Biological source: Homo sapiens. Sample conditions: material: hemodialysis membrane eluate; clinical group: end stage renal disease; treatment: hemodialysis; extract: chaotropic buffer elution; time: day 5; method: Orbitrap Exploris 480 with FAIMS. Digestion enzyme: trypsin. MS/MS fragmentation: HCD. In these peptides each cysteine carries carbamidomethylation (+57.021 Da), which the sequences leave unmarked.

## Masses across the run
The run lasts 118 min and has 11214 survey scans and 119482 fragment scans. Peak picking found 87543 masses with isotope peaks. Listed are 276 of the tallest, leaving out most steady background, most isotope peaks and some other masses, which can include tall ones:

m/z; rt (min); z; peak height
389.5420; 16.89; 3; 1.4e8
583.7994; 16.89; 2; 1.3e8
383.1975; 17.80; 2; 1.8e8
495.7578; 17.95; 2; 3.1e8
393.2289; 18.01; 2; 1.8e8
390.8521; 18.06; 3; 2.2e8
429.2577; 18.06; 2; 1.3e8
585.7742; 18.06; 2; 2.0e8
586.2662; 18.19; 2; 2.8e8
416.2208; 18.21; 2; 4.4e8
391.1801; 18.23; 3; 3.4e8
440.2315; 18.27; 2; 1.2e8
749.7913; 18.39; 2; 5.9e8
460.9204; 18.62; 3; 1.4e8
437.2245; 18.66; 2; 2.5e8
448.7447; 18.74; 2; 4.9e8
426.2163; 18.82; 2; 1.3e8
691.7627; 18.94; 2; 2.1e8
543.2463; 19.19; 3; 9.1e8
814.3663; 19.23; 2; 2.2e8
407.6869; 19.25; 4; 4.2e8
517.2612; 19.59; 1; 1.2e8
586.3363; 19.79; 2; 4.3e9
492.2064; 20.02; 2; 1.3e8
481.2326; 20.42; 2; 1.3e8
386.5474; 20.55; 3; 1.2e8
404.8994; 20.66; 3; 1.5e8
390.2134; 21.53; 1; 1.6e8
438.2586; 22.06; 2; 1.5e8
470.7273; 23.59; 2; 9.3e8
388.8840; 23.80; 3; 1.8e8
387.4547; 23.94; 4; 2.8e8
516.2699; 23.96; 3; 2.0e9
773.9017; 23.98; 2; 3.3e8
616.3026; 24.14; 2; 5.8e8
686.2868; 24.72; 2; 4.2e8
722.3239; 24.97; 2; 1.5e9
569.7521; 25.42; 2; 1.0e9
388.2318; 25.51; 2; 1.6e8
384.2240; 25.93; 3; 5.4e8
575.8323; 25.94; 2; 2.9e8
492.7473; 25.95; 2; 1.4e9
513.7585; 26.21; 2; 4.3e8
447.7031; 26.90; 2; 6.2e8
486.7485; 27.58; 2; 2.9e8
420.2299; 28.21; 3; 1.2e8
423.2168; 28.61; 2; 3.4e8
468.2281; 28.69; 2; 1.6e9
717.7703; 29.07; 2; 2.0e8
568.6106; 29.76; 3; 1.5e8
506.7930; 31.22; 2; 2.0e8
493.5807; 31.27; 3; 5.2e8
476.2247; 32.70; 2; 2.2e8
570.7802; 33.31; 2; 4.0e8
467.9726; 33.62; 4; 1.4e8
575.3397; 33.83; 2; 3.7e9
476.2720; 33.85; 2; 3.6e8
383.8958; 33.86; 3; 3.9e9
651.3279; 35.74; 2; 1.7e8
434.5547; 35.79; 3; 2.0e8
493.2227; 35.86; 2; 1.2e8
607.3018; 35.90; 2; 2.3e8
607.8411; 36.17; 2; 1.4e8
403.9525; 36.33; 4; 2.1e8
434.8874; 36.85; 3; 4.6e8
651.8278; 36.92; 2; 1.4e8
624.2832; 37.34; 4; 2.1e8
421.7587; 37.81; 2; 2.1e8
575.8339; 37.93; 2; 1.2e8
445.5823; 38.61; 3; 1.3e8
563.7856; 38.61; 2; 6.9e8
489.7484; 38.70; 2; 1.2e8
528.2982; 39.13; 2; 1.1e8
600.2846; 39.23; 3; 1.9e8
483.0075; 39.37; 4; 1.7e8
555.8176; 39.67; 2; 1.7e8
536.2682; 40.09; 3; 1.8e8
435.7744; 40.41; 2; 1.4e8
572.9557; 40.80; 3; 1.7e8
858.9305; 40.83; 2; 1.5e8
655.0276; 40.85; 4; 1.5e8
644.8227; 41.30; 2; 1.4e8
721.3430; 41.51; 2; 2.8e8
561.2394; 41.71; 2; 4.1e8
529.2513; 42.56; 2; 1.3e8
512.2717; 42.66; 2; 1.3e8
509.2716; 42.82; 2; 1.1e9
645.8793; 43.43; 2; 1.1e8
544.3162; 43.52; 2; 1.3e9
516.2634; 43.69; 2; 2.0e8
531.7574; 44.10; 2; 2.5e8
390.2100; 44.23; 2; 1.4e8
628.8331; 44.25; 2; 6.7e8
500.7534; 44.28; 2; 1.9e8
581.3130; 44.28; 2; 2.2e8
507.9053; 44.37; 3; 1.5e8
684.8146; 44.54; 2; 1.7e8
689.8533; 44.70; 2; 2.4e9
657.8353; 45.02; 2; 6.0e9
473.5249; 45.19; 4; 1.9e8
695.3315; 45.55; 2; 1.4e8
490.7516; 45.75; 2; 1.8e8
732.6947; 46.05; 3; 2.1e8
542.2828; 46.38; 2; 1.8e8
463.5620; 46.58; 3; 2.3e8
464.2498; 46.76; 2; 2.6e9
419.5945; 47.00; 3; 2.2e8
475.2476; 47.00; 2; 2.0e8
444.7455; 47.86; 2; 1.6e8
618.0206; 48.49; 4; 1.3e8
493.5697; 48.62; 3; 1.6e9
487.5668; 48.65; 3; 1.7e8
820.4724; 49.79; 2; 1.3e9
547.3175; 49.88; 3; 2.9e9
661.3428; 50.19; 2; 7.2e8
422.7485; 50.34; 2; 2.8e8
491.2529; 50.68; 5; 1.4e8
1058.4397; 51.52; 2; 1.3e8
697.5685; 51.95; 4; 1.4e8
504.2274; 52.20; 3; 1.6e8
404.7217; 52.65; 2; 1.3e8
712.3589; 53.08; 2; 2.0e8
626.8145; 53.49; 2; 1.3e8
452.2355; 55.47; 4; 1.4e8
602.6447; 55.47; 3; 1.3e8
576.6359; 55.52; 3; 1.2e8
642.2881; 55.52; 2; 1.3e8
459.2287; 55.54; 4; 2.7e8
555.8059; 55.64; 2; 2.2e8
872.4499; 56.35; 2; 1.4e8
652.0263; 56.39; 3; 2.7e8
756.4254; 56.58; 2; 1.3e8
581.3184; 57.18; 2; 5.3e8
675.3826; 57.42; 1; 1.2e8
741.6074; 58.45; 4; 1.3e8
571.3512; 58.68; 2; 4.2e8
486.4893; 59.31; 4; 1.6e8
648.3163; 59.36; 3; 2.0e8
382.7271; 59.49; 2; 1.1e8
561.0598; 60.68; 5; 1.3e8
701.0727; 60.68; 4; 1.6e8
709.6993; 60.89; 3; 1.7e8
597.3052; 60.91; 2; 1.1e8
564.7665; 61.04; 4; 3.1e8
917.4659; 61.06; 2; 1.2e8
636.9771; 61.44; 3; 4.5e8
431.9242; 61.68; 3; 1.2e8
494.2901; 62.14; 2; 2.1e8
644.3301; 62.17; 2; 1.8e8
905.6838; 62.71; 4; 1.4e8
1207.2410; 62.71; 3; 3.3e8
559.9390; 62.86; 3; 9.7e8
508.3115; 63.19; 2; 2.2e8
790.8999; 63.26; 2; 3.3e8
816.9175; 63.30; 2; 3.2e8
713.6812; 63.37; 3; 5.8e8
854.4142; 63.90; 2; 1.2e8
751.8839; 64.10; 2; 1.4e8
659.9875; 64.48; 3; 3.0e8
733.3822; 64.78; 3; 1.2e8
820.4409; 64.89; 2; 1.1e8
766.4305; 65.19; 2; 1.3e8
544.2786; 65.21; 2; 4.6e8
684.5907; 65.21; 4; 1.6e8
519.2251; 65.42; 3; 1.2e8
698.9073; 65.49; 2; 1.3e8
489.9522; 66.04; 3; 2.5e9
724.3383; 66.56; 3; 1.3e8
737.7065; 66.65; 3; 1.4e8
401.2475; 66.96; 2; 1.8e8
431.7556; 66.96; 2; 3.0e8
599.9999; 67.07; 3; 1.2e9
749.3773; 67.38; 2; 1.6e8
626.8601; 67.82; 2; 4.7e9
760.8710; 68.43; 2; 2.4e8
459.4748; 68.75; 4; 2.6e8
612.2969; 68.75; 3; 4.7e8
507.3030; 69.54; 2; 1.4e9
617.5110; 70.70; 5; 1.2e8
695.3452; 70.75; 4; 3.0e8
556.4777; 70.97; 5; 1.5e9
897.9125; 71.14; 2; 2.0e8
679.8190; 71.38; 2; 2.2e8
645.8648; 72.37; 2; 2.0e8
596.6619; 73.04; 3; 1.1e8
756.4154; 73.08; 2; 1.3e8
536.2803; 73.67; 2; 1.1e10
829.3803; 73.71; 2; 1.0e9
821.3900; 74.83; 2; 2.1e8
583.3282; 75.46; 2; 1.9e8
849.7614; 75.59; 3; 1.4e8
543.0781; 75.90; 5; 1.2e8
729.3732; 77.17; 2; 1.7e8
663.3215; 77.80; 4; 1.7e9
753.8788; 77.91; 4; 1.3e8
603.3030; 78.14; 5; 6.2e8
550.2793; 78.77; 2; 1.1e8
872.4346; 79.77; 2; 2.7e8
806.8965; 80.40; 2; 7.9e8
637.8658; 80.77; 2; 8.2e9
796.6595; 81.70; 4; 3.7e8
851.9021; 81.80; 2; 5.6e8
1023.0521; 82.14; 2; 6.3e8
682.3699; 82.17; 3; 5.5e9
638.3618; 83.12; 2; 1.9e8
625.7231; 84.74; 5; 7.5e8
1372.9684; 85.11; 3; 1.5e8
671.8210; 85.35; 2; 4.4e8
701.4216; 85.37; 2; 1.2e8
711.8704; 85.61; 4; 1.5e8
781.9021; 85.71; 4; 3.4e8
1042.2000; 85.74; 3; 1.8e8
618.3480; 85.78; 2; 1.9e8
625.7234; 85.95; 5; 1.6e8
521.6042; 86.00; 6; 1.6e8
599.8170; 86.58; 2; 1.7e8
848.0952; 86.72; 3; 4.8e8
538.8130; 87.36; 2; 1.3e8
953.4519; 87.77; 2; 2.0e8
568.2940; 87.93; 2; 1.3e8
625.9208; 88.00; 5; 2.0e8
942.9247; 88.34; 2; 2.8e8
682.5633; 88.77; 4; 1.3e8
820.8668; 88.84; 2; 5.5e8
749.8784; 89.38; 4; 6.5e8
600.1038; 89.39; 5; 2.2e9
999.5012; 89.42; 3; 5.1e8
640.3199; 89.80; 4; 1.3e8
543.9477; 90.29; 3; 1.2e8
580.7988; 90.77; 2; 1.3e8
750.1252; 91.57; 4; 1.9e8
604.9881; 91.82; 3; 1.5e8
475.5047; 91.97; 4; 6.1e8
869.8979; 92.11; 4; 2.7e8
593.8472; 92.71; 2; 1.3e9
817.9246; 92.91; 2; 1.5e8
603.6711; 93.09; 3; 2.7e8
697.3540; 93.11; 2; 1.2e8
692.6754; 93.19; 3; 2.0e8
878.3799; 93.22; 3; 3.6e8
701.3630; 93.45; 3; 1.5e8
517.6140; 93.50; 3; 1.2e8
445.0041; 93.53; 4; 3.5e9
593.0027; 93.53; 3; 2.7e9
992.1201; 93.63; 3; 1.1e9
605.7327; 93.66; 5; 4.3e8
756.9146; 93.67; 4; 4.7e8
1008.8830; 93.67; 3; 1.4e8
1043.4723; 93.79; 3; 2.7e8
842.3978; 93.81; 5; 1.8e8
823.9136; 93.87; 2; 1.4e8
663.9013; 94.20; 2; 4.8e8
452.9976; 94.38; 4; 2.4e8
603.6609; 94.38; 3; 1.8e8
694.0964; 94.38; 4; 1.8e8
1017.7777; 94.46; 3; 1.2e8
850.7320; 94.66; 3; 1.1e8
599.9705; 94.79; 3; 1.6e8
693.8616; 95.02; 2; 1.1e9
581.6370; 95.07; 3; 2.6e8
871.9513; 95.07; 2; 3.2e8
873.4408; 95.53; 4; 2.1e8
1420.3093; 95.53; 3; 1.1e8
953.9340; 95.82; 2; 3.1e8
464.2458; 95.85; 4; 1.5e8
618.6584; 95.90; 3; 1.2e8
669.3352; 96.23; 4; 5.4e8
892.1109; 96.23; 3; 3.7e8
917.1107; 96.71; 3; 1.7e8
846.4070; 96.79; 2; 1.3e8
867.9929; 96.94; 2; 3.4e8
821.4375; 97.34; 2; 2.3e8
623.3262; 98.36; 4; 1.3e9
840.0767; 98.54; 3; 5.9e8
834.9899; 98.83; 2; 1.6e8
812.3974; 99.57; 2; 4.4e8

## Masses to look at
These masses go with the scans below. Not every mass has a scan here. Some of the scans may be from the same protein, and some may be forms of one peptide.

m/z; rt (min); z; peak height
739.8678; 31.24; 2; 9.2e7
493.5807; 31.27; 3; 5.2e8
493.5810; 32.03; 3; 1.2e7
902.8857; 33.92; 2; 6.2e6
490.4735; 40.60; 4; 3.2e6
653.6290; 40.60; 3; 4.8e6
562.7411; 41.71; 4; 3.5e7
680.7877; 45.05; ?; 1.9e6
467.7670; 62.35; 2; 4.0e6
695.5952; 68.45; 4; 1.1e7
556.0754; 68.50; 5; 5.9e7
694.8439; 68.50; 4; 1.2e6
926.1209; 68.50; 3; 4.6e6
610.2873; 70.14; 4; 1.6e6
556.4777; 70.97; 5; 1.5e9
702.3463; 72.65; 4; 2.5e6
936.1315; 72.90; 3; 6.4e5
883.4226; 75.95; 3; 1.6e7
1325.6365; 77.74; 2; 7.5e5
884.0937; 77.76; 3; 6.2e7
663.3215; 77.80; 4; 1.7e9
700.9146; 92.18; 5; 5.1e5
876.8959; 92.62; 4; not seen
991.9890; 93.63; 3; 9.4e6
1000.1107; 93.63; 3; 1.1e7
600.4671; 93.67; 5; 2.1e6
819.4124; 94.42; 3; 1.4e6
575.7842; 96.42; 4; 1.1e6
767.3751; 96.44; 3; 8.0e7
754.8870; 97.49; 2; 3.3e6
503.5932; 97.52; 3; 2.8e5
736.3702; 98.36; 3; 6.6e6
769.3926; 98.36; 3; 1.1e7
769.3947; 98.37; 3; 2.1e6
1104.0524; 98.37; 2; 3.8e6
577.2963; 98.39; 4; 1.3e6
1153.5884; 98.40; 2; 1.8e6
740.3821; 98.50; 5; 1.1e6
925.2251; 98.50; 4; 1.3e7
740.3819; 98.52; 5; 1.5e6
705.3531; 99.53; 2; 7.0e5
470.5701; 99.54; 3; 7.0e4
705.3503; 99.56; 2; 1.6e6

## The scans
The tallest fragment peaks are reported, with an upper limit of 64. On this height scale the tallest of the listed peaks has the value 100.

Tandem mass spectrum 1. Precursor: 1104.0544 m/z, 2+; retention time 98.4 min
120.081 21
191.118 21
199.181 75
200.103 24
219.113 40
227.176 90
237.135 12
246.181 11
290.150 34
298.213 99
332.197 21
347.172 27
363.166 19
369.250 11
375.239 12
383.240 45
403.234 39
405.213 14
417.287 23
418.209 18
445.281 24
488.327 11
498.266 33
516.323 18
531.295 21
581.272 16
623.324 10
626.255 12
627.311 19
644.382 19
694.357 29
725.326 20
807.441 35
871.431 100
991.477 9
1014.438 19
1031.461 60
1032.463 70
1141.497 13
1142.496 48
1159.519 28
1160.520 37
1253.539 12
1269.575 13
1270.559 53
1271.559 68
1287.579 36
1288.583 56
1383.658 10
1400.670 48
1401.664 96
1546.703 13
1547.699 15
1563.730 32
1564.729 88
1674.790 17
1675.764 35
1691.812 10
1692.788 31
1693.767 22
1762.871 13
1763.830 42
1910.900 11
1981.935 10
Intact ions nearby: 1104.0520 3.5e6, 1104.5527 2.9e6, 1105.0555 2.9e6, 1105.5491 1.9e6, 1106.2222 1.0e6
Likeliest peptide: LIAFAQYLQQCPFEDHVK (high)
Explained peaks:
y7	871.431
b3	298.213
b2	227.176
a2	199.181
y8 M+1	1032.463
y10-NH3 M+1	1271.559
y8	1031.461
y10 M+1	1288.583
y10-NH3	1270.559
y11	1400.670
y9-NH3	1142.496
y3	383.240
internal AF	219.113
internal IAFA	403.234
y9 M+1	1160.520
y10	1287.579
b7	807.441
internal AFA	290.150
y4	498.266
y12	1563.730
y9	1159.519
internal FAQ	347.172
b4	445.281
internal AQ	200.103
a4	417.287
immonium F	120.081
internal AF-CO	191.118
internal IAF	332.197
internal PFEDHV	725.326
b6	644.382
y5	627.311
internal AQY	363.166
y8-NH3	1014.438
b5	516.323
internal AFAQ	418.209
y12-NH3 M+1	1547.699
internal QYL	405.213
y10-H2O	1269.575
y12-NH3	1546.703
internal PFEDH	626.255
internal HV	237.135
y2	246.181
a5	488.327

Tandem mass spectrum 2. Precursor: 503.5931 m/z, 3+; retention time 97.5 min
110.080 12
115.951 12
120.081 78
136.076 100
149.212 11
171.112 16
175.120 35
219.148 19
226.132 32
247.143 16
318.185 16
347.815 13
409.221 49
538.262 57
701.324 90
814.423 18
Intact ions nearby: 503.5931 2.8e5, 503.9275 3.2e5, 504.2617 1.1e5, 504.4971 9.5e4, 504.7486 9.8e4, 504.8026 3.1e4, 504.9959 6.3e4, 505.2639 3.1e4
Likeliest peptide: VFLGMFLYEYAR (high)
Explained peaks:
immonium Y	136.076
y5	701.324
immonium F	120.081
y4	538.262
y3	409.221
y1	175.120
a2	219.148
y6	814.423
internal LG	171.112
b2	247.143

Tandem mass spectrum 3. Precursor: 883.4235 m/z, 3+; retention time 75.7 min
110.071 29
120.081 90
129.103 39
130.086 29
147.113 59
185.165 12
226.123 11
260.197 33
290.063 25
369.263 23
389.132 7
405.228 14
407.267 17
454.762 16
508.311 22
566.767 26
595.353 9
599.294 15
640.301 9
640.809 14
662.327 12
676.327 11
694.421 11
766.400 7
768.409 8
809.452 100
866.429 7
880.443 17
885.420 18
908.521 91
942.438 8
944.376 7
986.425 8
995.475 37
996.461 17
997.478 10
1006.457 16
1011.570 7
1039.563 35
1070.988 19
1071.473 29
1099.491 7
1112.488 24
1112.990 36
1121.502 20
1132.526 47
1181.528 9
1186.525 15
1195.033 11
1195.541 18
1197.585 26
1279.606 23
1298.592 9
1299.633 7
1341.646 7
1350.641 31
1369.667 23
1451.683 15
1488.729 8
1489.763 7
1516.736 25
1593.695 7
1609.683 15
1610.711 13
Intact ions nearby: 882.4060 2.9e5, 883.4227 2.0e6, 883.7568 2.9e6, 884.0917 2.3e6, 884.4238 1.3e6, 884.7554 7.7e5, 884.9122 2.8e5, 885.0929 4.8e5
Likeliest peptide: LVRPEVDVM(ox)CT(-h2o)AFHDNEETFLK (fairly high)
Explained peaks:
b7	809.452
b8	908.521
immonium F	120.081
y1	147.113
y9	1132.526
y1-H2O	129.103
y8	995.475
b19-NH3 2+	1112.990
y2	260.197
y11	1350.641
immonium H	110.071
y1-NH3	130.086
b10-H2O	1197.585
y9 2+	566.767
b13	1516.736
b19-H2O 2+	1112.488
b3	369.263
b12	1369.667
y10	1279.606
y4	508.311
b19 2+	1121.502
b18 2+	1070.988
b20 2+ M+1	1195.541
y7	880.443
y3	407.267
b17 2+	1006.457
b8 2+	454.762
b10-H2O 2+	599.294
b20-NH3 2+	1186.525
b11-H2O 2+	640.809
b7 2+	405.228
a2	185.165
b20 2+	1195.033
b6	694.421
b12-H2O 2+	676.327
y10 2+	640.301
b5	595.353
a13	1488.729
y13	1593.695
y6	766.400

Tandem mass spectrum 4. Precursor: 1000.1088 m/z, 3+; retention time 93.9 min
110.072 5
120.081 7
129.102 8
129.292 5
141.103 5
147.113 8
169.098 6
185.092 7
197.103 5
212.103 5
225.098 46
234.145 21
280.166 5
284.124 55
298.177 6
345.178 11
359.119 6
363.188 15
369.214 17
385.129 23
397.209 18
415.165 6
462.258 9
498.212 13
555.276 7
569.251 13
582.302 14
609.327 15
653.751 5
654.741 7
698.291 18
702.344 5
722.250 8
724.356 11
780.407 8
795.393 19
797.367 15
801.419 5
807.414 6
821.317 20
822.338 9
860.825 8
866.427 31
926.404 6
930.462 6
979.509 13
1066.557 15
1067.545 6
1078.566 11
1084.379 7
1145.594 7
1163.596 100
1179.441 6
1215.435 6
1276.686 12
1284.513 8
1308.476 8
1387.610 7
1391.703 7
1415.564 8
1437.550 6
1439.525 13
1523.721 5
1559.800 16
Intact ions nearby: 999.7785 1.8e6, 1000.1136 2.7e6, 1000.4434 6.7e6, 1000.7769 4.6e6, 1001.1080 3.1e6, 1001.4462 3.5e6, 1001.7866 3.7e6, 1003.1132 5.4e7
Likeliest peptide: SHCIAEVENDEMPADLPSLAADFVESK + an aluminium ion in place of three protons (+23.958 Da) (site open) (fairly high)
Explained peaks:
y11	1163.596
internal PAD	284.124
b2	225.098
y8	866.427
b3	385.129
y2	234.145
y7	795.393
b6	698.291
internal PADL	397.209
internal PSLA	369.214
y15	1559.800
b7	797.367
y5	609.327
y10	1066.557
y3	363.188
y11 2+	582.302
b5	569.251
b12	1439.525
b4	498.212
y9	979.509
y12	1276.686
y6	724.356
y3-H2O	345.178
y4	462.258
b11	1308.476
y15 2+	780.407
y1	147.113
y1-H2O	129.102
b11 2+	654.741
y11-H2O	1145.594
internal PSLAAD	555.276
y25 2+	1387.610
y13	1391.703
immonium F	120.081
internal PS	185.092
internal PA	169.098
internal MPAD	415.165
b10	1179.441
internal LPS	298.177
b8	926.404
internal PA-CO	141.103
immonium H	110.072
internal LPS-H2O	280.166
a2	197.103

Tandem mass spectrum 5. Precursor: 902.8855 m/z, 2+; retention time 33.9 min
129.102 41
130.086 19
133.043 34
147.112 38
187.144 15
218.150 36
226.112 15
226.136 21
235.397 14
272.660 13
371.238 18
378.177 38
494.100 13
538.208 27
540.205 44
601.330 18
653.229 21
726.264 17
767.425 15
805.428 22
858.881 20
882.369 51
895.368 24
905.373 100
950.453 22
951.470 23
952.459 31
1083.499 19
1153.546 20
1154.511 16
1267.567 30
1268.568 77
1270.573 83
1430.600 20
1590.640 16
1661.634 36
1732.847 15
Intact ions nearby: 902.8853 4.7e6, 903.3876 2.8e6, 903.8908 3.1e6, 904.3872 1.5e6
Likeliest peptide: TLRETYGEMADCCAK (high)
Explained peaks:
y1-H2O	129.102
y3	378.177
y1	147.112
y2	218.150
immonium C(cam)	133.043
b11	1267.567
y4	538.208
b8	950.453
y5	653.229
y1-NH3	130.086
b3	371.238
b5	601.330
y13	1590.640
a2	187.144

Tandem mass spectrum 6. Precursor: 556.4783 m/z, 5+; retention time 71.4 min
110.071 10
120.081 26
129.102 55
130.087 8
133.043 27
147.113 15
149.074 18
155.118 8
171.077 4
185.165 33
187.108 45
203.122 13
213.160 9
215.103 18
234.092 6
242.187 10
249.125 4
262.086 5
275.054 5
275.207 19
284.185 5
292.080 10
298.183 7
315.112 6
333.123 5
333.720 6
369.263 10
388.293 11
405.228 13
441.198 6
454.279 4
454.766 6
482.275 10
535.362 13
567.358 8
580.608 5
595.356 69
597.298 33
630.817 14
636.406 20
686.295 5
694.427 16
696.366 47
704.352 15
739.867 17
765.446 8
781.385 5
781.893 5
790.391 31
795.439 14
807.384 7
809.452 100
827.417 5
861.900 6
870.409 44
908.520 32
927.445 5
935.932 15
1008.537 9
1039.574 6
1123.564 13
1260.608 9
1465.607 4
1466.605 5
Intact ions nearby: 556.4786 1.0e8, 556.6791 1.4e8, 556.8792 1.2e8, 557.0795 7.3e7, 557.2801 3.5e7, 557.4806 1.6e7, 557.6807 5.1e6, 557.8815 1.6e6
Against scan 3, the neutral mass is about 130.11 Da heavier. The peaks in common include that scan's b3, b5, b6, b7, b7 2+, b8, b8 2+ and y1.
Likeliest peptide: LVRPEVDVMCTAFHDNEETFLKK (high)
Explained peaks:
b7	809.452
b5	595.356
y1-H2O	129.102
internal VD-CO	187.108
y14 2+	870.409
a2	185.165
b8	908.520
y13 2+	790.391
immonium C(cam)	133.043
immonium F	120.081
y5	636.406
y2	275.207
internal VD	215.103
y12 2+	739.867
b6	694.427
y11 2+	704.352
y15 2+	935.932
y1	147.113
y10 2+	630.817
y9	1123.564
y4	535.362
b7 2+	405.228
y3	388.293
internal LK	242.187
internal MC	292.080
b3	369.263
internal VRPE	482.275
immonium H	110.071
y8	1008.537
b2	213.160
y1-NH3	130.087
y6	765.446
a5	567.358
b5 2+	298.183
internal PEVD	441.198
internal CTA-H2O	315.112
y14-NH3 2+	861.900
b9	1039.574
b8 2+	454.766
internal CT-CO	234.092
y13-H2O 2+ M+1	781.893
internal CTA	333.123
y13-H2O 2+	781.385
y14 3+	580.608
internal CT	262.086
internal TF	249.125

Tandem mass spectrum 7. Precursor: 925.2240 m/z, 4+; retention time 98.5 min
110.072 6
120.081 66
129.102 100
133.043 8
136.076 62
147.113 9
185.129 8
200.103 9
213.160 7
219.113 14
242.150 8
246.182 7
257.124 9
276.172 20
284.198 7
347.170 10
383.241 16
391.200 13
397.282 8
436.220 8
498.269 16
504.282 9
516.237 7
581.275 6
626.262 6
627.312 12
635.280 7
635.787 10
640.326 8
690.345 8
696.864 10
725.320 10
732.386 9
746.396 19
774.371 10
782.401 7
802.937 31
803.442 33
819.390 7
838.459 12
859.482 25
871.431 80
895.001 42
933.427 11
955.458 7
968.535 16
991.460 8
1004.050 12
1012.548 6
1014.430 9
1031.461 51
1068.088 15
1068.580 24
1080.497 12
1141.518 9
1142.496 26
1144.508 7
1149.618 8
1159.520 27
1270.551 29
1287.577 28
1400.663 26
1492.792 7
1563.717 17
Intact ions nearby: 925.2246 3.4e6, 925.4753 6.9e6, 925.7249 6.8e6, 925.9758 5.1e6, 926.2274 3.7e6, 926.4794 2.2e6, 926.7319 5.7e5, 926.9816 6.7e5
Relative to scan 1, the neutral mass is about 1490.77 Da heavier. The peaks in common include scan 1's y4, y5, y7, y8, y9, y10, y11 and y12.
Likeliest peptide: FKDLGEENFKALVLIAFAQYLQQCPFEDHVK (high)
Explained peaks:
y1-H2O	129.102
y7	871.431
immonium F	120.081
immonium Y	136.076
y8	1031.461
b16 2+	895.001
b14 2+ M+1	803.442
b14 2+	802.937
y10-NH3	1270.551
y10	1287.577
y9	1159.520
y9-NH3	1142.496
y11	1400.663
b15 2+	859.482
b2	276.172
b13 2+	746.396
y12	1563.717
b17 2+	968.535
y3	383.241
y4	498.269
b19 2+	1068.088
internal AF	219.113
b3	391.200
b9	1080.497
b18 2+	1004.050
y5	627.312
b8	933.427
internal FAQ	347.170
b12 2+	696.864
y6	774.371
y10-NH3 2+	635.787
internal AQ	200.103
y8-NH3	1014.430
y9-H2O	1141.518
y1	147.113
b4	504.282
internal QQ	257.124
b6	690.345
b20 2+	1149.618
y7 2+	436.220
internal AL	185.129
immonium C(cam)	133.043
internal LQ	242.150
b11 2+	640.326
internal ALVL	397.282
b7	819.390
internal LV	213.160
y15 2+	955.458
y10-H2O 2+	635.280
y2	246.182
y8 2+	516.237
internal ALV	284.198
immonium H	110.072
internal PFEDH	626.262

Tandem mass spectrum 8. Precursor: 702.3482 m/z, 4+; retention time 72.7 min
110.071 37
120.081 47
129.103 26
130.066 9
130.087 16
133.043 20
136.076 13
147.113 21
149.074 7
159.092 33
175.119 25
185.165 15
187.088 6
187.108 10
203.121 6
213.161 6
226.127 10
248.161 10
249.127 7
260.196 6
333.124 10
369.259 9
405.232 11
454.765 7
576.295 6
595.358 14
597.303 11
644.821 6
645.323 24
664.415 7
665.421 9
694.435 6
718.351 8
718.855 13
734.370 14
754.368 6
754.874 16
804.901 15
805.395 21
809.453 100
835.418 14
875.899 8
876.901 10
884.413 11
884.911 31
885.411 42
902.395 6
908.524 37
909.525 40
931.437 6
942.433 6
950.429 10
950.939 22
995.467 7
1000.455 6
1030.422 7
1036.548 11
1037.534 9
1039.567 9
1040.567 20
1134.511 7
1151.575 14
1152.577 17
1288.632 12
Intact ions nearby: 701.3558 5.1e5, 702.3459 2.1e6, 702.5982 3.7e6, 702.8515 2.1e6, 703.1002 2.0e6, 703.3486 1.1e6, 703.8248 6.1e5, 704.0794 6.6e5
Against scan 6, the neutral mass is about 28.01 Da heavier. Shared peaks include scan 6's b5, b6, b7, b7 2+, b8, b8 2+, b9 and y1. Shifted by that mass, divided by the ion's charge: scan 6's y5 to 664.415, y8 to 1036.548, y9 to 1151.575, y10 2+ to 644.821, y11 2+ to 718.351.
Likeliest peptide: LVRPEVDVMCTAFHDNEET(fo)FLKK (medium); LVRPEVDVMCTAFHDNEETFLK(fo)K (very low)
Explained peaks under the best match:
b7	809.453
immonium F	120.081
b8 M+1	909.525
b8	908.524
immonium H	110.071
y1-H2O	129.103
y1	147.113
immonium C(cam)	133.043
y9 M+1	1152.577
y1-NH3	130.087
a2	185.165
y9	1151.575
b5	595.358
y11 2+ M+1	718.855
y10	1288.632
y8	1036.548
b7 2+	405.232
y14 2+	884.413
b15-H2O 2+	876.901
internal CTA	333.124
b9	1039.567
b3	369.259
y11 2+	718.351
y14-NH3 2+	875.899
y5	664.415
y9-NH3	1134.511
b8 2+	454.765
b6	694.435
b2	213.161
y10 2+	644.821
y9 2+	576.295

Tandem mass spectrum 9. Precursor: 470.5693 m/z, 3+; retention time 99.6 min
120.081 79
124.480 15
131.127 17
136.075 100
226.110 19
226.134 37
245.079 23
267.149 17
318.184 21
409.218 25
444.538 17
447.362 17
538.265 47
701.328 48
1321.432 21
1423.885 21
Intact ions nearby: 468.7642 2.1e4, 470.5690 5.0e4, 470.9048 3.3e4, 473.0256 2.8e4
Compared with scan 2, the neutral mass is about 99.07 Da lighter. Shared peaks include scan 2's y3, y4 and y5.
Likeliest peptide: FLGMFLYEYAR (fairly high)
Explained peaks:
immonium Y	136.075
immonium F	120.081
y5	701.328
y4	538.265
y3	409.218
b3	318.184

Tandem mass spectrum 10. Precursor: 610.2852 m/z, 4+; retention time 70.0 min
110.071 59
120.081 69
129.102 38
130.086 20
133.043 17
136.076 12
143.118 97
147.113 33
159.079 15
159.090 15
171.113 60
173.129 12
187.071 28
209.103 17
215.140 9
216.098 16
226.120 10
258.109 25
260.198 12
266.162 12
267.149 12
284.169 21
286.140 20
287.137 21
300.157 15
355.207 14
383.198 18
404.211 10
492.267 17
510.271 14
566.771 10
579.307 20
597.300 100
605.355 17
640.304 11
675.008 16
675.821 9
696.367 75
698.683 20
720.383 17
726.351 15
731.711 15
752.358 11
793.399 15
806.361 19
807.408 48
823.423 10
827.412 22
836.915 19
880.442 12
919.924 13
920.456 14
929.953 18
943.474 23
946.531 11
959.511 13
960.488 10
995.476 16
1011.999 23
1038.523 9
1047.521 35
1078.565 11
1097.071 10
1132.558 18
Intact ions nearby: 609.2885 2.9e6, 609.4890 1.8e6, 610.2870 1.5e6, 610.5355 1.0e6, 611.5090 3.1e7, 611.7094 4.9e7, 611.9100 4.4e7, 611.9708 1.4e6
Against scan 3, this peptide measures about 210.14 Da lighter. Recurring here: scan 3's y1, y2, y7, y8, y9 2+ and y10 2+.
Likeliest peptide: RPEVDVMCTAFHDNEETFLK (high)
Explained peaks:
b5	597.300
b6	696.367
immonium F	120.081
immonium H	110.071
y1-H2O	129.102
y1	147.113
b7	827.412
y1-NH3	130.086
y13 2+	806.361
immonium C(cam)	133.043
y8	995.476
y12 2+	726.351
a3	355.207
y2	260.198
y7	880.442
y10 2+	640.304
y9 2+	566.771
y11 2+	675.821

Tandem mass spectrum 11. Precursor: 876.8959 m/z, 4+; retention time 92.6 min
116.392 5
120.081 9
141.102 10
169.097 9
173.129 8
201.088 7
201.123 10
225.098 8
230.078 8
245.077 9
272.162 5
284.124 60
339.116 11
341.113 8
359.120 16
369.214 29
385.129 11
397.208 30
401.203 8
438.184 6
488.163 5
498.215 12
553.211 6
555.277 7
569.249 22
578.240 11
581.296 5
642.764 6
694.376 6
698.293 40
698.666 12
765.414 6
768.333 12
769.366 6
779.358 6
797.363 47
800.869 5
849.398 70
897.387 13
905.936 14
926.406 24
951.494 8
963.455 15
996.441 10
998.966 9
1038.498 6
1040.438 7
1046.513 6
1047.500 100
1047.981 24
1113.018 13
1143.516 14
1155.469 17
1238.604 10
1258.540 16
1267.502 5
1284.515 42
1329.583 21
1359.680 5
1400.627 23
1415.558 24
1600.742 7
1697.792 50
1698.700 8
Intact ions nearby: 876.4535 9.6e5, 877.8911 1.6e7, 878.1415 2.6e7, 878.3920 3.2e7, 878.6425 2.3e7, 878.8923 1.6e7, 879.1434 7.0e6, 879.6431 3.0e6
Likeliest peptide: SHCIAEVENDEMPADLPSLAADFVESK(fo)DVCK (very low); SHCIAEVENDEMPADLPSLAADFVESKDVCK(fo) (very low)
Explained peaks under the best match:
internal PAD	284.124
b7	797.363
b11	1284.515
b6	698.293
internal PADL	397.208
internal PSLA	369.214
b12	1415.558
b8	926.406
b5	569.249
b10	1155.469
internal END	359.120
b16-H2O 2+	897.387
b4	498.215
b10 2+	578.240
b3	385.129
immonium F	120.081
b2	225.098
b9	1040.438
internal PSLAAD	555.277
b7-H2O	779.358
b11 2+	642.764
a7	769.366
b11-NH3	1267.502
internal ENDE	488.163
internal PADLPS	581.296
internal SLA	272.162

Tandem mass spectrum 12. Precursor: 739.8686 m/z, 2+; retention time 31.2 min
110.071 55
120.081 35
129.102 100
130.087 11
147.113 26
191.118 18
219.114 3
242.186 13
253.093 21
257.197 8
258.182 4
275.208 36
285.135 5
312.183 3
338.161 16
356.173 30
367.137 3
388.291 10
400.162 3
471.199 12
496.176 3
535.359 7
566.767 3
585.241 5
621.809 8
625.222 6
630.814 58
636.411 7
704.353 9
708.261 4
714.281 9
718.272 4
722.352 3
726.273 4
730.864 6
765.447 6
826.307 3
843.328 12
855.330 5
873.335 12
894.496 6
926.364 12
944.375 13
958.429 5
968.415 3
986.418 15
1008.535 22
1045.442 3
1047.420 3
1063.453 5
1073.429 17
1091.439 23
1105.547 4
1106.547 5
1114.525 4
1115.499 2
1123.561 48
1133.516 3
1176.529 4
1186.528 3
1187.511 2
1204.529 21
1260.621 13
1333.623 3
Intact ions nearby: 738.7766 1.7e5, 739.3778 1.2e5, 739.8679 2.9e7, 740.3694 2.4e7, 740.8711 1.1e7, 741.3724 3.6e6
Against scan 6, this peptide measures about 1299.63 Da lighter. Shared peaks include that scan's y3, y4, y5, y6, y8, y9, y10 2+ and y11 2+.
Likeliest peptide: AFHDNEETFLKK (high)
Explained peaks:
y1-H2O	129.102
y10 2+	630.814
immonium H	110.071
y9	1123.561
y2	275.208
immonium F	120.081
b3	356.173
y1	147.113
b9	1091.439
y8	1008.535
b10	1204.529
internal HD	253.093
a2	191.118
b9-H2O	1073.429
b3-H2O	338.161
b8	944.375
y10	1260.621
internal LK	242.186
b4	471.199
b7	843.328
b8-H2O	926.364
y1-NH3	130.087
y3	388.291
y11 2+	704.353
b6	714.281
y10-H2O 2+	621.809
y2-H2O	257.197
y4	535.359
y5	636.411
y7	894.496
y6	765.447
prec-H2O 2+	730.864
y9-NH3	1106.547
a9	1063.453
internal FH	285.135
b5	585.241
y9-H2O	1105.547
y2-NH3	258.182
a10	1176.529
b10-H2O	1186.528
internal HDNE	496.176
b7-NH3	826.307
internal HDN	367.137
b2	219.114
internal FHD	400.162
b10-NH3	1187.511

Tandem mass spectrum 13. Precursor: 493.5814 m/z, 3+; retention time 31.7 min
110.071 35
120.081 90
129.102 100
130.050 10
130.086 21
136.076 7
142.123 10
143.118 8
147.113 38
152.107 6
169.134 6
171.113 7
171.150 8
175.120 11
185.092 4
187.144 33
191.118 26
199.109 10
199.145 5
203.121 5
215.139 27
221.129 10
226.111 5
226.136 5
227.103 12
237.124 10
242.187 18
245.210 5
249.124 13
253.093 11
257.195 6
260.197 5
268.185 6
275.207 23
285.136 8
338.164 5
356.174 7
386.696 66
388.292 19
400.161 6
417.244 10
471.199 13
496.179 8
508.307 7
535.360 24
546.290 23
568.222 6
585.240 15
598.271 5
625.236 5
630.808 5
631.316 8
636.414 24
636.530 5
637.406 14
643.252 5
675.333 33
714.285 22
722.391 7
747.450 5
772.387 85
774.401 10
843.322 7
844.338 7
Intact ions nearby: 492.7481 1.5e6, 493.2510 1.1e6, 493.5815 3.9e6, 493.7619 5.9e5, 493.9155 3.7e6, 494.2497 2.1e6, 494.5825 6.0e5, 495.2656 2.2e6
The same neutral mass as scan 12, in a different charge state and at about the same time. The peaks in common include scan 12's b6, b7, y1, y2, y3, y4, y5 and y10 2+.
Likeliest peptide: AFHDNEETFLKK (high)
Explained peaks:
y1-H2O	129.102
immonium F	120.081
y1	147.113
immonium H	110.071
a2	191.118
y4	535.360
y5	636.414
y2	275.207
b6	714.285
y1-NH3	130.086
y3	388.292
b5	585.240
b4	471.199
internal HDNE	496.179
b3	356.174
b7	843.322
internal FHD	400.161
y4 2+	268.185
b5-NH3	568.222
y2-H2O	257.195
y6-H2O	747.450
y10 2+	630.808
b3-H2O	338.164

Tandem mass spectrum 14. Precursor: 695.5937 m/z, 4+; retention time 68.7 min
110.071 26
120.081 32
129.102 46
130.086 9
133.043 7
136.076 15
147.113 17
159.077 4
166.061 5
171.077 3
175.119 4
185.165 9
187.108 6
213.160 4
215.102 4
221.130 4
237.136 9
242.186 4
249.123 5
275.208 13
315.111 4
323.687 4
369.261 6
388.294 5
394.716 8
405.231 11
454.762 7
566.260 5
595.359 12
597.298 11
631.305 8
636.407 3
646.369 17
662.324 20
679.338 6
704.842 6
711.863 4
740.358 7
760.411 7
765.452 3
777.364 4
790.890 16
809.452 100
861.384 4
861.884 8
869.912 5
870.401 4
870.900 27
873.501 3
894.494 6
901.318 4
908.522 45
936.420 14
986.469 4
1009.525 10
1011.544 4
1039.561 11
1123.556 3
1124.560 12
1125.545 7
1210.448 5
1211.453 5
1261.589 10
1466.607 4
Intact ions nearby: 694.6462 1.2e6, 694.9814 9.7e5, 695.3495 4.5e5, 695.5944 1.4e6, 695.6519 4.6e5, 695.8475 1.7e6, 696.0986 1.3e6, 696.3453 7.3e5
Against scan 6, this peptide measures about 0.99 Da heavier. The peaks in common include that scan's b8, b8 2+, b9, y1, y2, y3, y5 and y6. Moved by the same mass, divided by the ion's charge: that scan's y8 to 1009.525, y10 2+ to 631.305, y11 2+ to 704.842, y12 2+ to 740.358, y13 2+ to 790.890.
Likeliest peptide: LVRPEVDVMCTAFHDN(deam)EETFLKK (high)
Explained peaks:
b7	809.452
y1-H2O	129.102
b8	908.522
immonium F	120.081
y14 2+	870.900
immonium H	110.071
y1	147.113
y13 2+	790.890
y15 2+	936.420
y2	275.208
b5	595.359
b7 2+	405.231
b9	1039.561
y8	1009.525
a2	185.165
y1-NH3	130.086
y10 2+	631.305
y12 2+	740.358
immonium C(cam)	133.043
b8 2+	454.762
y7	894.494
b3	369.261
y11 2+	704.842
internal VD-CO	187.108
y3	388.294
internal TF	249.123
internal TF-CO	221.130
internal LK	242.186
b2	213.160
internal VD	215.102
y5	636.407
y6	765.452

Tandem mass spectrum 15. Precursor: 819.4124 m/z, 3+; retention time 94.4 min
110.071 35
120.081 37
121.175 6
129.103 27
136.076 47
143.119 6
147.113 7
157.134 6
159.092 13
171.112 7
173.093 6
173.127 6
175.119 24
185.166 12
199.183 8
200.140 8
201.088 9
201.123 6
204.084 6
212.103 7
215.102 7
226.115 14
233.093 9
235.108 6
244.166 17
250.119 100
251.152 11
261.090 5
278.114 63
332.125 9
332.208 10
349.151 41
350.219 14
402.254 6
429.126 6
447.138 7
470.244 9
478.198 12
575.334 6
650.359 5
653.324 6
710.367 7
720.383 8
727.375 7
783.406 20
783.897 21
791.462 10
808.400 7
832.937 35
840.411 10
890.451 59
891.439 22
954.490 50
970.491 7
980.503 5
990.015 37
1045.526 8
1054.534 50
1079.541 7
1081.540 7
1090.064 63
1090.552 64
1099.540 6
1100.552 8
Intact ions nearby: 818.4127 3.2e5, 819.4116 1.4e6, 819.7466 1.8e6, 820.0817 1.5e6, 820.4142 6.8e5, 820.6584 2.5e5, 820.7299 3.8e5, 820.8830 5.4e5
Likeliest peptide: NYAEAKDVFLGMFLYEYARR (high)
Explained peaks:
a2	250.119
y18 2+	1090.064
b2	278.114
y14 2+	890.451
y17 2+	1054.534
y15 2+	954.490
immonium Y	136.076
b3	349.151
y16 2+	990.015
immonium F	120.081
y13 2+	832.937
y1	175.119
y12 2+	783.406
b4	478.198
y6-NH3	840.411
internal AE	201.088
b3-NH3	332.125
internal AK	200.140
y17-H2O 2+	1045.526
y8-NH3	1100.552
y18-NH3 2+	1081.540
internal LG	171.112
internal DV	215.102
internal YA	235.108
y10 2+	653.324
internal LG-CO	143.119
internal AE-CO	173.093
y3	402.254
b2-NH3	261.090

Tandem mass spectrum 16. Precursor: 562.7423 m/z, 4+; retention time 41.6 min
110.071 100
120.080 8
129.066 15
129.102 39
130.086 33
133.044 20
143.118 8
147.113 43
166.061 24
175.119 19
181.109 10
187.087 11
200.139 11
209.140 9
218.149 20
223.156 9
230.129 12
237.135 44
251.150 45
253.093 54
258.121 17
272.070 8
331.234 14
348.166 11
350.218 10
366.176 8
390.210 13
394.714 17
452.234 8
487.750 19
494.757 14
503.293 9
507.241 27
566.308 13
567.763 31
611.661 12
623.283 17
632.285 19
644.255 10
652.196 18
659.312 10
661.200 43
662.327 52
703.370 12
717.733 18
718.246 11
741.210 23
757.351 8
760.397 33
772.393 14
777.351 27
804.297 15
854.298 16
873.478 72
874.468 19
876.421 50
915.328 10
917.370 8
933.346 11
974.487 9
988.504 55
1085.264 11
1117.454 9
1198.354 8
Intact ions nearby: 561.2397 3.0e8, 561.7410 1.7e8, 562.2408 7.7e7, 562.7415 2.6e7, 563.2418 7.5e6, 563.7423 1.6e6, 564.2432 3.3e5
Likeliest peptide: ECCHGDLLECADDRADLAK (fairly high)
Explained peaks:
immonium H	110.071
y1	147.113
y1-H2O	129.102
y1-NH3	130.086
y10 2+	567.763
b6-H2O	741.210
y2	218.149
immonium C(cam)	133.044
y11 2+	632.285
y9 2+	487.750
y11-H2O 2+	623.283
y7 2+	394.714
b7-H2O	854.298
y3	331.234
y2-H2O	200.139
y9	974.487
b2-H2O	272.070
y8 2+	452.234

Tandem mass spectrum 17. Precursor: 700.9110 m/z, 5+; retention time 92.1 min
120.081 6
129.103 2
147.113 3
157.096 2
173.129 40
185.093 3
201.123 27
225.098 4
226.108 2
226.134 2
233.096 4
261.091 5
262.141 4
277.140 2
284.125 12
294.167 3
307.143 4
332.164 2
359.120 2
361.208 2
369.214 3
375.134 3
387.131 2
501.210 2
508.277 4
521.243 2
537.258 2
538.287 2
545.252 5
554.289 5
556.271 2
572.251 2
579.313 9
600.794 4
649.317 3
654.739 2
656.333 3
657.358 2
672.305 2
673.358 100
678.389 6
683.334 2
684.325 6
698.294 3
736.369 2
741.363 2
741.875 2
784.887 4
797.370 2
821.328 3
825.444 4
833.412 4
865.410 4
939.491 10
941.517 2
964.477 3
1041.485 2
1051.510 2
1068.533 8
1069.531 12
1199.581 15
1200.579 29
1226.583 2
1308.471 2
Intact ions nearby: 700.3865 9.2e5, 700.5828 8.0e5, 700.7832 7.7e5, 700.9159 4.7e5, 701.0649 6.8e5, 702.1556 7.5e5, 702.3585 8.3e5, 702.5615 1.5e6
Likeliest peptide: SHCIAEVENDEMPADLPSLAADFVESKDVCK with an aluminium ion in place of three protons (+23.958 Da) (unlocalised) (low)
Explained peaks:
immonium F	120.081
y15 2+	833.412
b2	225.098
y7	865.410
y2	307.143
y14 2+	784.887
b6	698.294
y8	964.477
y11 2+	649.317
y1	147.113
y1-H2O	129.103
b11	1308.471
b11 2+	654.739
y6	736.369
y13 2+	741.363
y9 2+	556.271
y4	521.243
b7	797.370
y10	1226.583

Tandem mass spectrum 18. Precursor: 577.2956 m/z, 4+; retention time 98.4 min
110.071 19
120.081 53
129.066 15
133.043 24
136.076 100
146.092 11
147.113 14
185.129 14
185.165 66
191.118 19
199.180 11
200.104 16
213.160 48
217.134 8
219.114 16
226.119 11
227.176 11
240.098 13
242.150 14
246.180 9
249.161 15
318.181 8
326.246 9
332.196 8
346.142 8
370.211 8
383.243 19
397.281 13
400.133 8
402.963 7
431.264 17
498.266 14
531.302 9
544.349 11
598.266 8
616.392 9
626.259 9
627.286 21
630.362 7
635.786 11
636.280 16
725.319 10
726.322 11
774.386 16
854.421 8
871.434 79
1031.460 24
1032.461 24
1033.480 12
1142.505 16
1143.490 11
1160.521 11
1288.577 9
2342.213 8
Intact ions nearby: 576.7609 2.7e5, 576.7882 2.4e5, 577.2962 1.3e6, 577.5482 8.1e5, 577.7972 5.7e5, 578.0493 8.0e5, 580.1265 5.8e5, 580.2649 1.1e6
Relative to scan 1, this peptide measures about 99.06 Da heavier. The two peak together, so the shorter may have broken off the longer in the ion source. The peaks in common include scan 1's y2, y3, y4, y7 and y8. Moved by the same mass: that scan's b3 to 397.281 (b4 here), b4 to 544.349 (b5 here).
Likeliest peptide: VLIAFAQYLQQCPFEDHVK (high)
Explained peaks:
immonium Y	136.076
y7	871.434
a2	185.165
immonium F	120.081
b2	213.160
immonium C(cam)	133.043
y8 M+1	1032.461
y8	1031.460
internal AF-CO	191.118
immonium H	110.071
y3	383.243
internal AF	219.114
y9-NH3	1142.505
internal AQ	200.104
y6	774.386
y1	147.113
y4	498.266
internal LQ	242.150
internal IA	185.129
b4	397.281
b5	544.349
y10-NH3 2+	635.786
internal LI	227.176
internal LI-CO	199.180
internal PFEDH	626.259
b3	326.246
y2	246.180
internal IAF	332.196
internal LQQ	370.211

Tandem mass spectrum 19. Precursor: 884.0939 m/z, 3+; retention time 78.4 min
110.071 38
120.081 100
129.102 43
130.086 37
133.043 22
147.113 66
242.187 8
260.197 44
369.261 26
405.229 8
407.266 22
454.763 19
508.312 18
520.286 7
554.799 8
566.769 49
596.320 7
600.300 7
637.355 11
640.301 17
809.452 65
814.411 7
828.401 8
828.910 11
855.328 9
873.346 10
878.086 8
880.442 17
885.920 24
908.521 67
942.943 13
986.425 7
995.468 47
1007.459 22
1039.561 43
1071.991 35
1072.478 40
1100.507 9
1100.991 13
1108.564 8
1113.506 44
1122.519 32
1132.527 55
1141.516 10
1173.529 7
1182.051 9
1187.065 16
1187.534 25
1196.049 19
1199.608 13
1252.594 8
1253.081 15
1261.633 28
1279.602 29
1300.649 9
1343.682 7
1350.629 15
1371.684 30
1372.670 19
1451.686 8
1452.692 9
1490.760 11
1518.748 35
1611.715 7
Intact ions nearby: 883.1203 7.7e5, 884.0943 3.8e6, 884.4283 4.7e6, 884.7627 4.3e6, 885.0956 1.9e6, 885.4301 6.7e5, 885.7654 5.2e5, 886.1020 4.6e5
Against scan 6, this peptide measures about 128.10 Da lighter. The peaks in common include scan 6's b3, b7, b7 2+, b8, b8 2+, b9 and y1. Shifted by that mass: scan 6's y3 to 260.197 (y2 here), y4 to 407.266 (y3 here), y5 to 508.312 (y4 here), y6 to 637.355 (y5 here), y8 to 880.442 (y7 here).
Likeliest peptide: LVRPEVDVMCTAFHDNEETFLK (high)
Explained peaks:
immonium F	120.081
b8	908.521
y1	147.113
b7	809.452
y9	1132.527
y9 2+	566.769
y8	995.468
y2	260.197
b19-H2O 2+	1113.506
b9	1039.561
y1-H2O	129.102
immonium H	110.071
y1-NH3	130.086
b13	1518.748
b18 2+	1071.991
b19 2+	1122.519
b12	1371.684
y10	1279.602
b3	369.261
b20-NH3 2+	1187.534
b15 2+	885.920
b17 2+	1007.459
immonium C(cam)	133.043
y3	407.266
b8 2+	454.763
b20 2+	1196.049
y4	508.312
y7	880.442
y10 2+	640.301
y11	1350.629
b10	1199.608
b16 2+	942.943
a13	1490.760
b14 2+ M+1	828.910
y5	637.355
y19 2+	1141.516
b11	1300.649
y12 M+1	1452.692
y12	1451.686
b21 2+	1252.594
b14 2+	828.401
b7 2+	405.229
y2-H2O	242.187
prec-H2O 3+	878.086
b9 2+	520.286
b10 2+	600.300
y13	1611.715
a12	1343.682

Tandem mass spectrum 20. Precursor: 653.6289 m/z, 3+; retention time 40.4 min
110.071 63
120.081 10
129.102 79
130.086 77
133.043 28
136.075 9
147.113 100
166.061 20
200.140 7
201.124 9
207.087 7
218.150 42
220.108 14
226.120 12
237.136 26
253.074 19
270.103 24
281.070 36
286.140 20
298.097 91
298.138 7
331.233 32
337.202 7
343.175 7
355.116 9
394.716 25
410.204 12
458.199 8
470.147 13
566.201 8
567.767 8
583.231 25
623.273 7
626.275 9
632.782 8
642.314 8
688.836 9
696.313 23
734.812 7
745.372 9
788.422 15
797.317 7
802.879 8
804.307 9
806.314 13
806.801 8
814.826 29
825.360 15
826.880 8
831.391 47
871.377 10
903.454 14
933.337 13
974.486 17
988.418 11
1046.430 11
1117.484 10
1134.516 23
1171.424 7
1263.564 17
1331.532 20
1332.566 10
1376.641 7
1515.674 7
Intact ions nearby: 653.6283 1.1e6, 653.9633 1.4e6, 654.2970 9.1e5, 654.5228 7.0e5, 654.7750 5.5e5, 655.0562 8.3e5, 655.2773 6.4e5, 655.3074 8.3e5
Compared with scan 16, this peptide measures about 289.08 Da lighter. Recurring here: scan 16's y1, y2, y3, y7 2+, y9 and y10 2+.
Likeliest peptide: CHGDLLECADDRADLAK (high)
Explained peaks:
y1	147.113
b2	298.097
y1-H2O	129.102
y1-NH3	130.086
immonium H	110.071
y15 2+	831.391
y2	218.150
y3	331.233
b14 2+	814.826
a1	133.043
b5	583.231
y7 2+	394.716
a2	270.103
y10	1134.516
b6	696.313
internal GDL	286.140
y9	974.486
y11	1263.564
b7	825.360
y7	788.422
y8	903.454
b14-NH3 2+	806.314
b4	470.147
y10-NH3	1117.484
b15 2+	871.377
b3	355.116
y13 2+	745.372
y12 2+	688.836
y2-NH3	201.124
y10 2+	567.767
internal ADDR	458.199
y14 2+	802.879
y6 2+	337.202
y2-H2O	200.140
internal DRA	343.175
y11-H2O 2+	623.273
y12	1376.641

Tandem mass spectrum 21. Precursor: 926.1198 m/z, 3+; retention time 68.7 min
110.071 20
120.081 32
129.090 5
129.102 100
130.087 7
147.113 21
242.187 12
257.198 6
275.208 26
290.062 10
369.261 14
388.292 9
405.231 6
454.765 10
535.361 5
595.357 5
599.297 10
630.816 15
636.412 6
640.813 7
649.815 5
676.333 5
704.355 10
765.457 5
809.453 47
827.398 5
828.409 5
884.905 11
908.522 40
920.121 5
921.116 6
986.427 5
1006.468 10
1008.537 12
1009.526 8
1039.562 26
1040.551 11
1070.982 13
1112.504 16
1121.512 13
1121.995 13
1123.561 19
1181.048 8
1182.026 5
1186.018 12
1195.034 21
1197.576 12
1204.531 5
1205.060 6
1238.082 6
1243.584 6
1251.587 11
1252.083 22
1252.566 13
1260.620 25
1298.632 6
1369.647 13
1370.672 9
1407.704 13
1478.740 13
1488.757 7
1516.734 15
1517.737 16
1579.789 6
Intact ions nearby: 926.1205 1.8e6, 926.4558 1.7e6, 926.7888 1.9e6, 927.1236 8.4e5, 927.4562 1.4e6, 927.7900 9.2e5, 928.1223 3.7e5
Against scan 3, the neutral mass is about 128.09 Da heavier. The peaks in common include scan 3's b8 2+, b12, b13, b17 2+, b18 2+, b19 2+, b20 2+ and y1. Shifted by that mass: scan 3's y2 to 388.292 (y3 here), y3 to 535.361 (y4 here), y4 to 636.412 (y5 here), y7 to 1008.537 (y8 here), y8 to 1123.561 (y9 here).
Likeliest peptide: LVRPEVDVM(ox)CT(-h2o)AFHDNEETFLKK (fairly high)
Explained peaks:
y1-H2O	129.102
b7	809.453
b8	908.522
immonium F	120.081
y2	275.208
y10	1260.620
b21 2+ M+1	1252.083
y1	147.113
b20 2+	1195.034
immonium H	110.071
y9	1123.561
b13 M+1	1517.737
b19-H2O 2+	1112.504
y10 2+	630.816
b13	1516.734
b3	369.261
b18 2+	1070.982
b19 2+	1121.512
y11	1407.704
b12	1369.647
y12	1478.740
y8	1008.537
b20-H2O 2+	1186.018
internal LK	242.187
b10-H2O	1197.576
b21 2+	1251.587
b15 2+	884.905
y11 2+	704.355
b17 2+	1006.468
b8 2+	454.765
b10-H2O 2+	599.297
y3	388.292
y1-NH3	130.087
b11-H2O 2+	640.813
y10-NH3	1243.584
b11	1298.632
y5	636.412
b7 2+	405.231
y2-H2O	257.198
y4	535.361
prec-H2O 3+	920.121
b14 2+	827.398
y6	765.457
b11 2+	649.815
b12-H2O 2+	676.333
b5	595.357

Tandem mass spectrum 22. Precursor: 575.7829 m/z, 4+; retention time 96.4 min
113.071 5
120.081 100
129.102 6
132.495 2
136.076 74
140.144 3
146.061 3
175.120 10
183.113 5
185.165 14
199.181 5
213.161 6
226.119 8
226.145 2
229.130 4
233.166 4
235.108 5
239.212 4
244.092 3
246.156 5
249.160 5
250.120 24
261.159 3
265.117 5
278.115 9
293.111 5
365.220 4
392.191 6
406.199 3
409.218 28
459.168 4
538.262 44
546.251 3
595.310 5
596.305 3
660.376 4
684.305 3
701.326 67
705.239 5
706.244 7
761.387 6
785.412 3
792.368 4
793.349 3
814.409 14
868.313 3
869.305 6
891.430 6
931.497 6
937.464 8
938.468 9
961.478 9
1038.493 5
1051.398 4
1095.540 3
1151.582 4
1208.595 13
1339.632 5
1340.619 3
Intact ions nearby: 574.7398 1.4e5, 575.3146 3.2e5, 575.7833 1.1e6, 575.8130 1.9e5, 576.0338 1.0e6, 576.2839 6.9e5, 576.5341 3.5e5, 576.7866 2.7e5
Compared with scan 2, the neutral mass is about 791.35 Da heavier. Shared peaks include that scan's y1, y3, y4, y5 and y6. Moved by the same mass: that scan's b2 to 1038.493 (b9 here).
Likeliest peptide: NYAEAKDVFLGMFLYEYAR (high)
Explained peaks:
immonium F	120.081
immonium Y	136.076
y5	701.326
y4	538.262
y3	409.218
a2	250.120
y6	814.409
b11	1208.595
y1	175.120
y7	961.478
b2	278.115
y3-NH3	392.191
b8	891.430
internal YE	293.111
y2	246.156
internal YE-CO	265.117
b12	1339.632
b9	1038.493
internal YA	235.108
y2-NH3	229.130
internal FL-CO	233.166
b10	1151.582
internal LYE	406.199
y5-NH3	684.305
internal FL	261.159

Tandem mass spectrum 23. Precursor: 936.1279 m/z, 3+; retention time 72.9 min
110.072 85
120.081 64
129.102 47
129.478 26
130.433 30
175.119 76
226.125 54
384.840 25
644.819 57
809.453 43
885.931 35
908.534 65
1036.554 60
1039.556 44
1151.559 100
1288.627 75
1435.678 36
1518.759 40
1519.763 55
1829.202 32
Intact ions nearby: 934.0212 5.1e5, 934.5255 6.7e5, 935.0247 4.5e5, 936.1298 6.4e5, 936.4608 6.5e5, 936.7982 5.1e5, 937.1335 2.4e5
Likeliest peptide: LVRPEVDVMCTAFHDNEET(fo)FLKK (very low); LVRPEVDVMCTAFHDNEETFLK(fo)K (very low)
Explained peaks under the best match:
y9	1151.559
immonium H	110.072
y10	1288.627
b8	908.534
immonium F	120.081
y8	1036.554
y10 2+	644.819
b13 M+1	1519.763
y1-H2O	129.102
b9	1039.556
b7	809.453
b13	1518.759
y11	1435.678
b15 2+	885.931

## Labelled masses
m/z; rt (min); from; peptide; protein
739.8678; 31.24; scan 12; AFHDNEETFLKK; ALB
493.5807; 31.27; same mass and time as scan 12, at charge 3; AFHDNEETFLKK; ALB
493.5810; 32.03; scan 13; AFHDNEETFLKK; ALB
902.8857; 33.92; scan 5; TLRETYGEMADCCAK; ALB
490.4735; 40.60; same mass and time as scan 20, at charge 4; CHGDLLECADDRADLAK; ALB
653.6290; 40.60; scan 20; CHGDLLECADDRADLAK; ALB
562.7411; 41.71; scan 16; ECCHGDLLECADDRADLAK; ALB
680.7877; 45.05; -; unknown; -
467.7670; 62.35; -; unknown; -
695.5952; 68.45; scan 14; LVRPEVDVMCTAFHDN(deam)EETFLKK; ALB
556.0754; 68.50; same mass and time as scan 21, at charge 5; LVRPEVDVM(ox)CT(-h2o)AFHDNEETFLKK; ALB
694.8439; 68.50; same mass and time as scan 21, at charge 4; LVRPEVDVM(ox)CT(-h2o)AFHDNEETFLKK; ALB
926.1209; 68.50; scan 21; LVRPEVDVM(ox)CT(-h2o)AFHDNEETFLKK; ALB
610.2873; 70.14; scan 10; RPEVDVMCTAFHDNEETFLK; ALB
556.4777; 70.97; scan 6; LVRPEVDVMCTAFHDNEETFLKK; ALB
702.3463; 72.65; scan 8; LVRPEVDVMCTAFHDNEET(fo)FLKK (site uncertain); ALB
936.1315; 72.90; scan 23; LVRPEVDVMCTAFHDNEET(fo)FLKK (only a guess); ALB, if the peptide is right
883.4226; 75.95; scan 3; LVRPEVDVM(ox)CT(-h2o)AFHDNEETFLK; ALB
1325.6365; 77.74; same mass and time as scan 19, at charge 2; LVRPEVDVMCTAFHDNEETFLK; ALB
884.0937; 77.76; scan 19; LVRPEVDVMCTAFHDNEETFLK; ALB
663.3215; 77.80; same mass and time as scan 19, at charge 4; LVRPEVDVMCTAFHDNEETFLK; ALB
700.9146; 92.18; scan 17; SHCIAEVENDEMPADLPSLAADFVESKDVCK and an aluminium ion in place of three protons (+23.958 Da), position not fixed by the fragments (only a guess); ALB, if the peptide is right
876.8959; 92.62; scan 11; SHCIAEVENDEMPADLPSLAADFVESK(fo)DVCK (only a guess); ALB, if the peptide is right
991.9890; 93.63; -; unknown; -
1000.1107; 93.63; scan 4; SHCIAEVENDEMPADLPSLAADFVESK with an aluminium ion in place of three protons (+23.958 Da) (unlocalised); ALB
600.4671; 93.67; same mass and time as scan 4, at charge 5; SHCIAEVENDEMPADLPSLAADFVESK with an aluminium ion in place of three protons (+23.958 Da); the site is not settled; ALB
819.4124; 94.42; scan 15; NYAEAKDVFLGMFLYEYARR; ALB
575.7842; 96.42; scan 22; NYAEAKDVFLGMFLYEYAR; ALB
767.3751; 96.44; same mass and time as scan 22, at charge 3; NYAEAKDVFLGMFLYEYAR; ALB
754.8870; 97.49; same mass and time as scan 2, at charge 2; VFLGMFLYEYAR; ALB
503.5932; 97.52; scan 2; VFLGMFLYEYAR; ALB
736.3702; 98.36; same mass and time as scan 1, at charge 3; LIAFAQYLQQCPFEDHVK; ALB
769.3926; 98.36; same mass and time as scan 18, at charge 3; VLIAFAQYLQQCPFEDHVK; ALB
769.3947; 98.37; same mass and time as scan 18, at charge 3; VLIAFAQYLQQCPFEDHVK; ALB
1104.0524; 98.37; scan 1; LIAFAQYLQQCPFEDHVK; ALB
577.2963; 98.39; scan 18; VLIAFAQYLQQCPFEDHVK; ALB
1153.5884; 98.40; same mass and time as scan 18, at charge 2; VLIAFAQYLQQCPFEDHVK; ALB
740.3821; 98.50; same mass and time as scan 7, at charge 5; FKDLGEENFKALVLIAFAQYLQQCPFEDHVK; ALB
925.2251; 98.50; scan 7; FKDLGEENFKALVLIAFAQYLQQCPFEDHVK; ALB
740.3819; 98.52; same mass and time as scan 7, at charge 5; FKDLGEENFKALVLIAFAQYLQQCPFEDHVK; ALB
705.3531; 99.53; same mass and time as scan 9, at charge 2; FLGMFLYEYAR; ALB
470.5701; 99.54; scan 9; FLGMFLYEYAR; ALB
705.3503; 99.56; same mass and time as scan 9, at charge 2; FLGMFLYEYAR; ALB

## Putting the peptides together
- Scans 1, 2, 3, 4, 5, 6, 7, 8, 9, 10, 12, 13, 14, 15, 16, 18, 19, 20, 21 and 22: 15 peptides of Albumin (ALB, P02768). These scans cover residues 35-65, 103-117, 139-161, 268-286, 311-337 and 342-361 of its 609 residues. Scans 11, 17 and 23 may belong here too.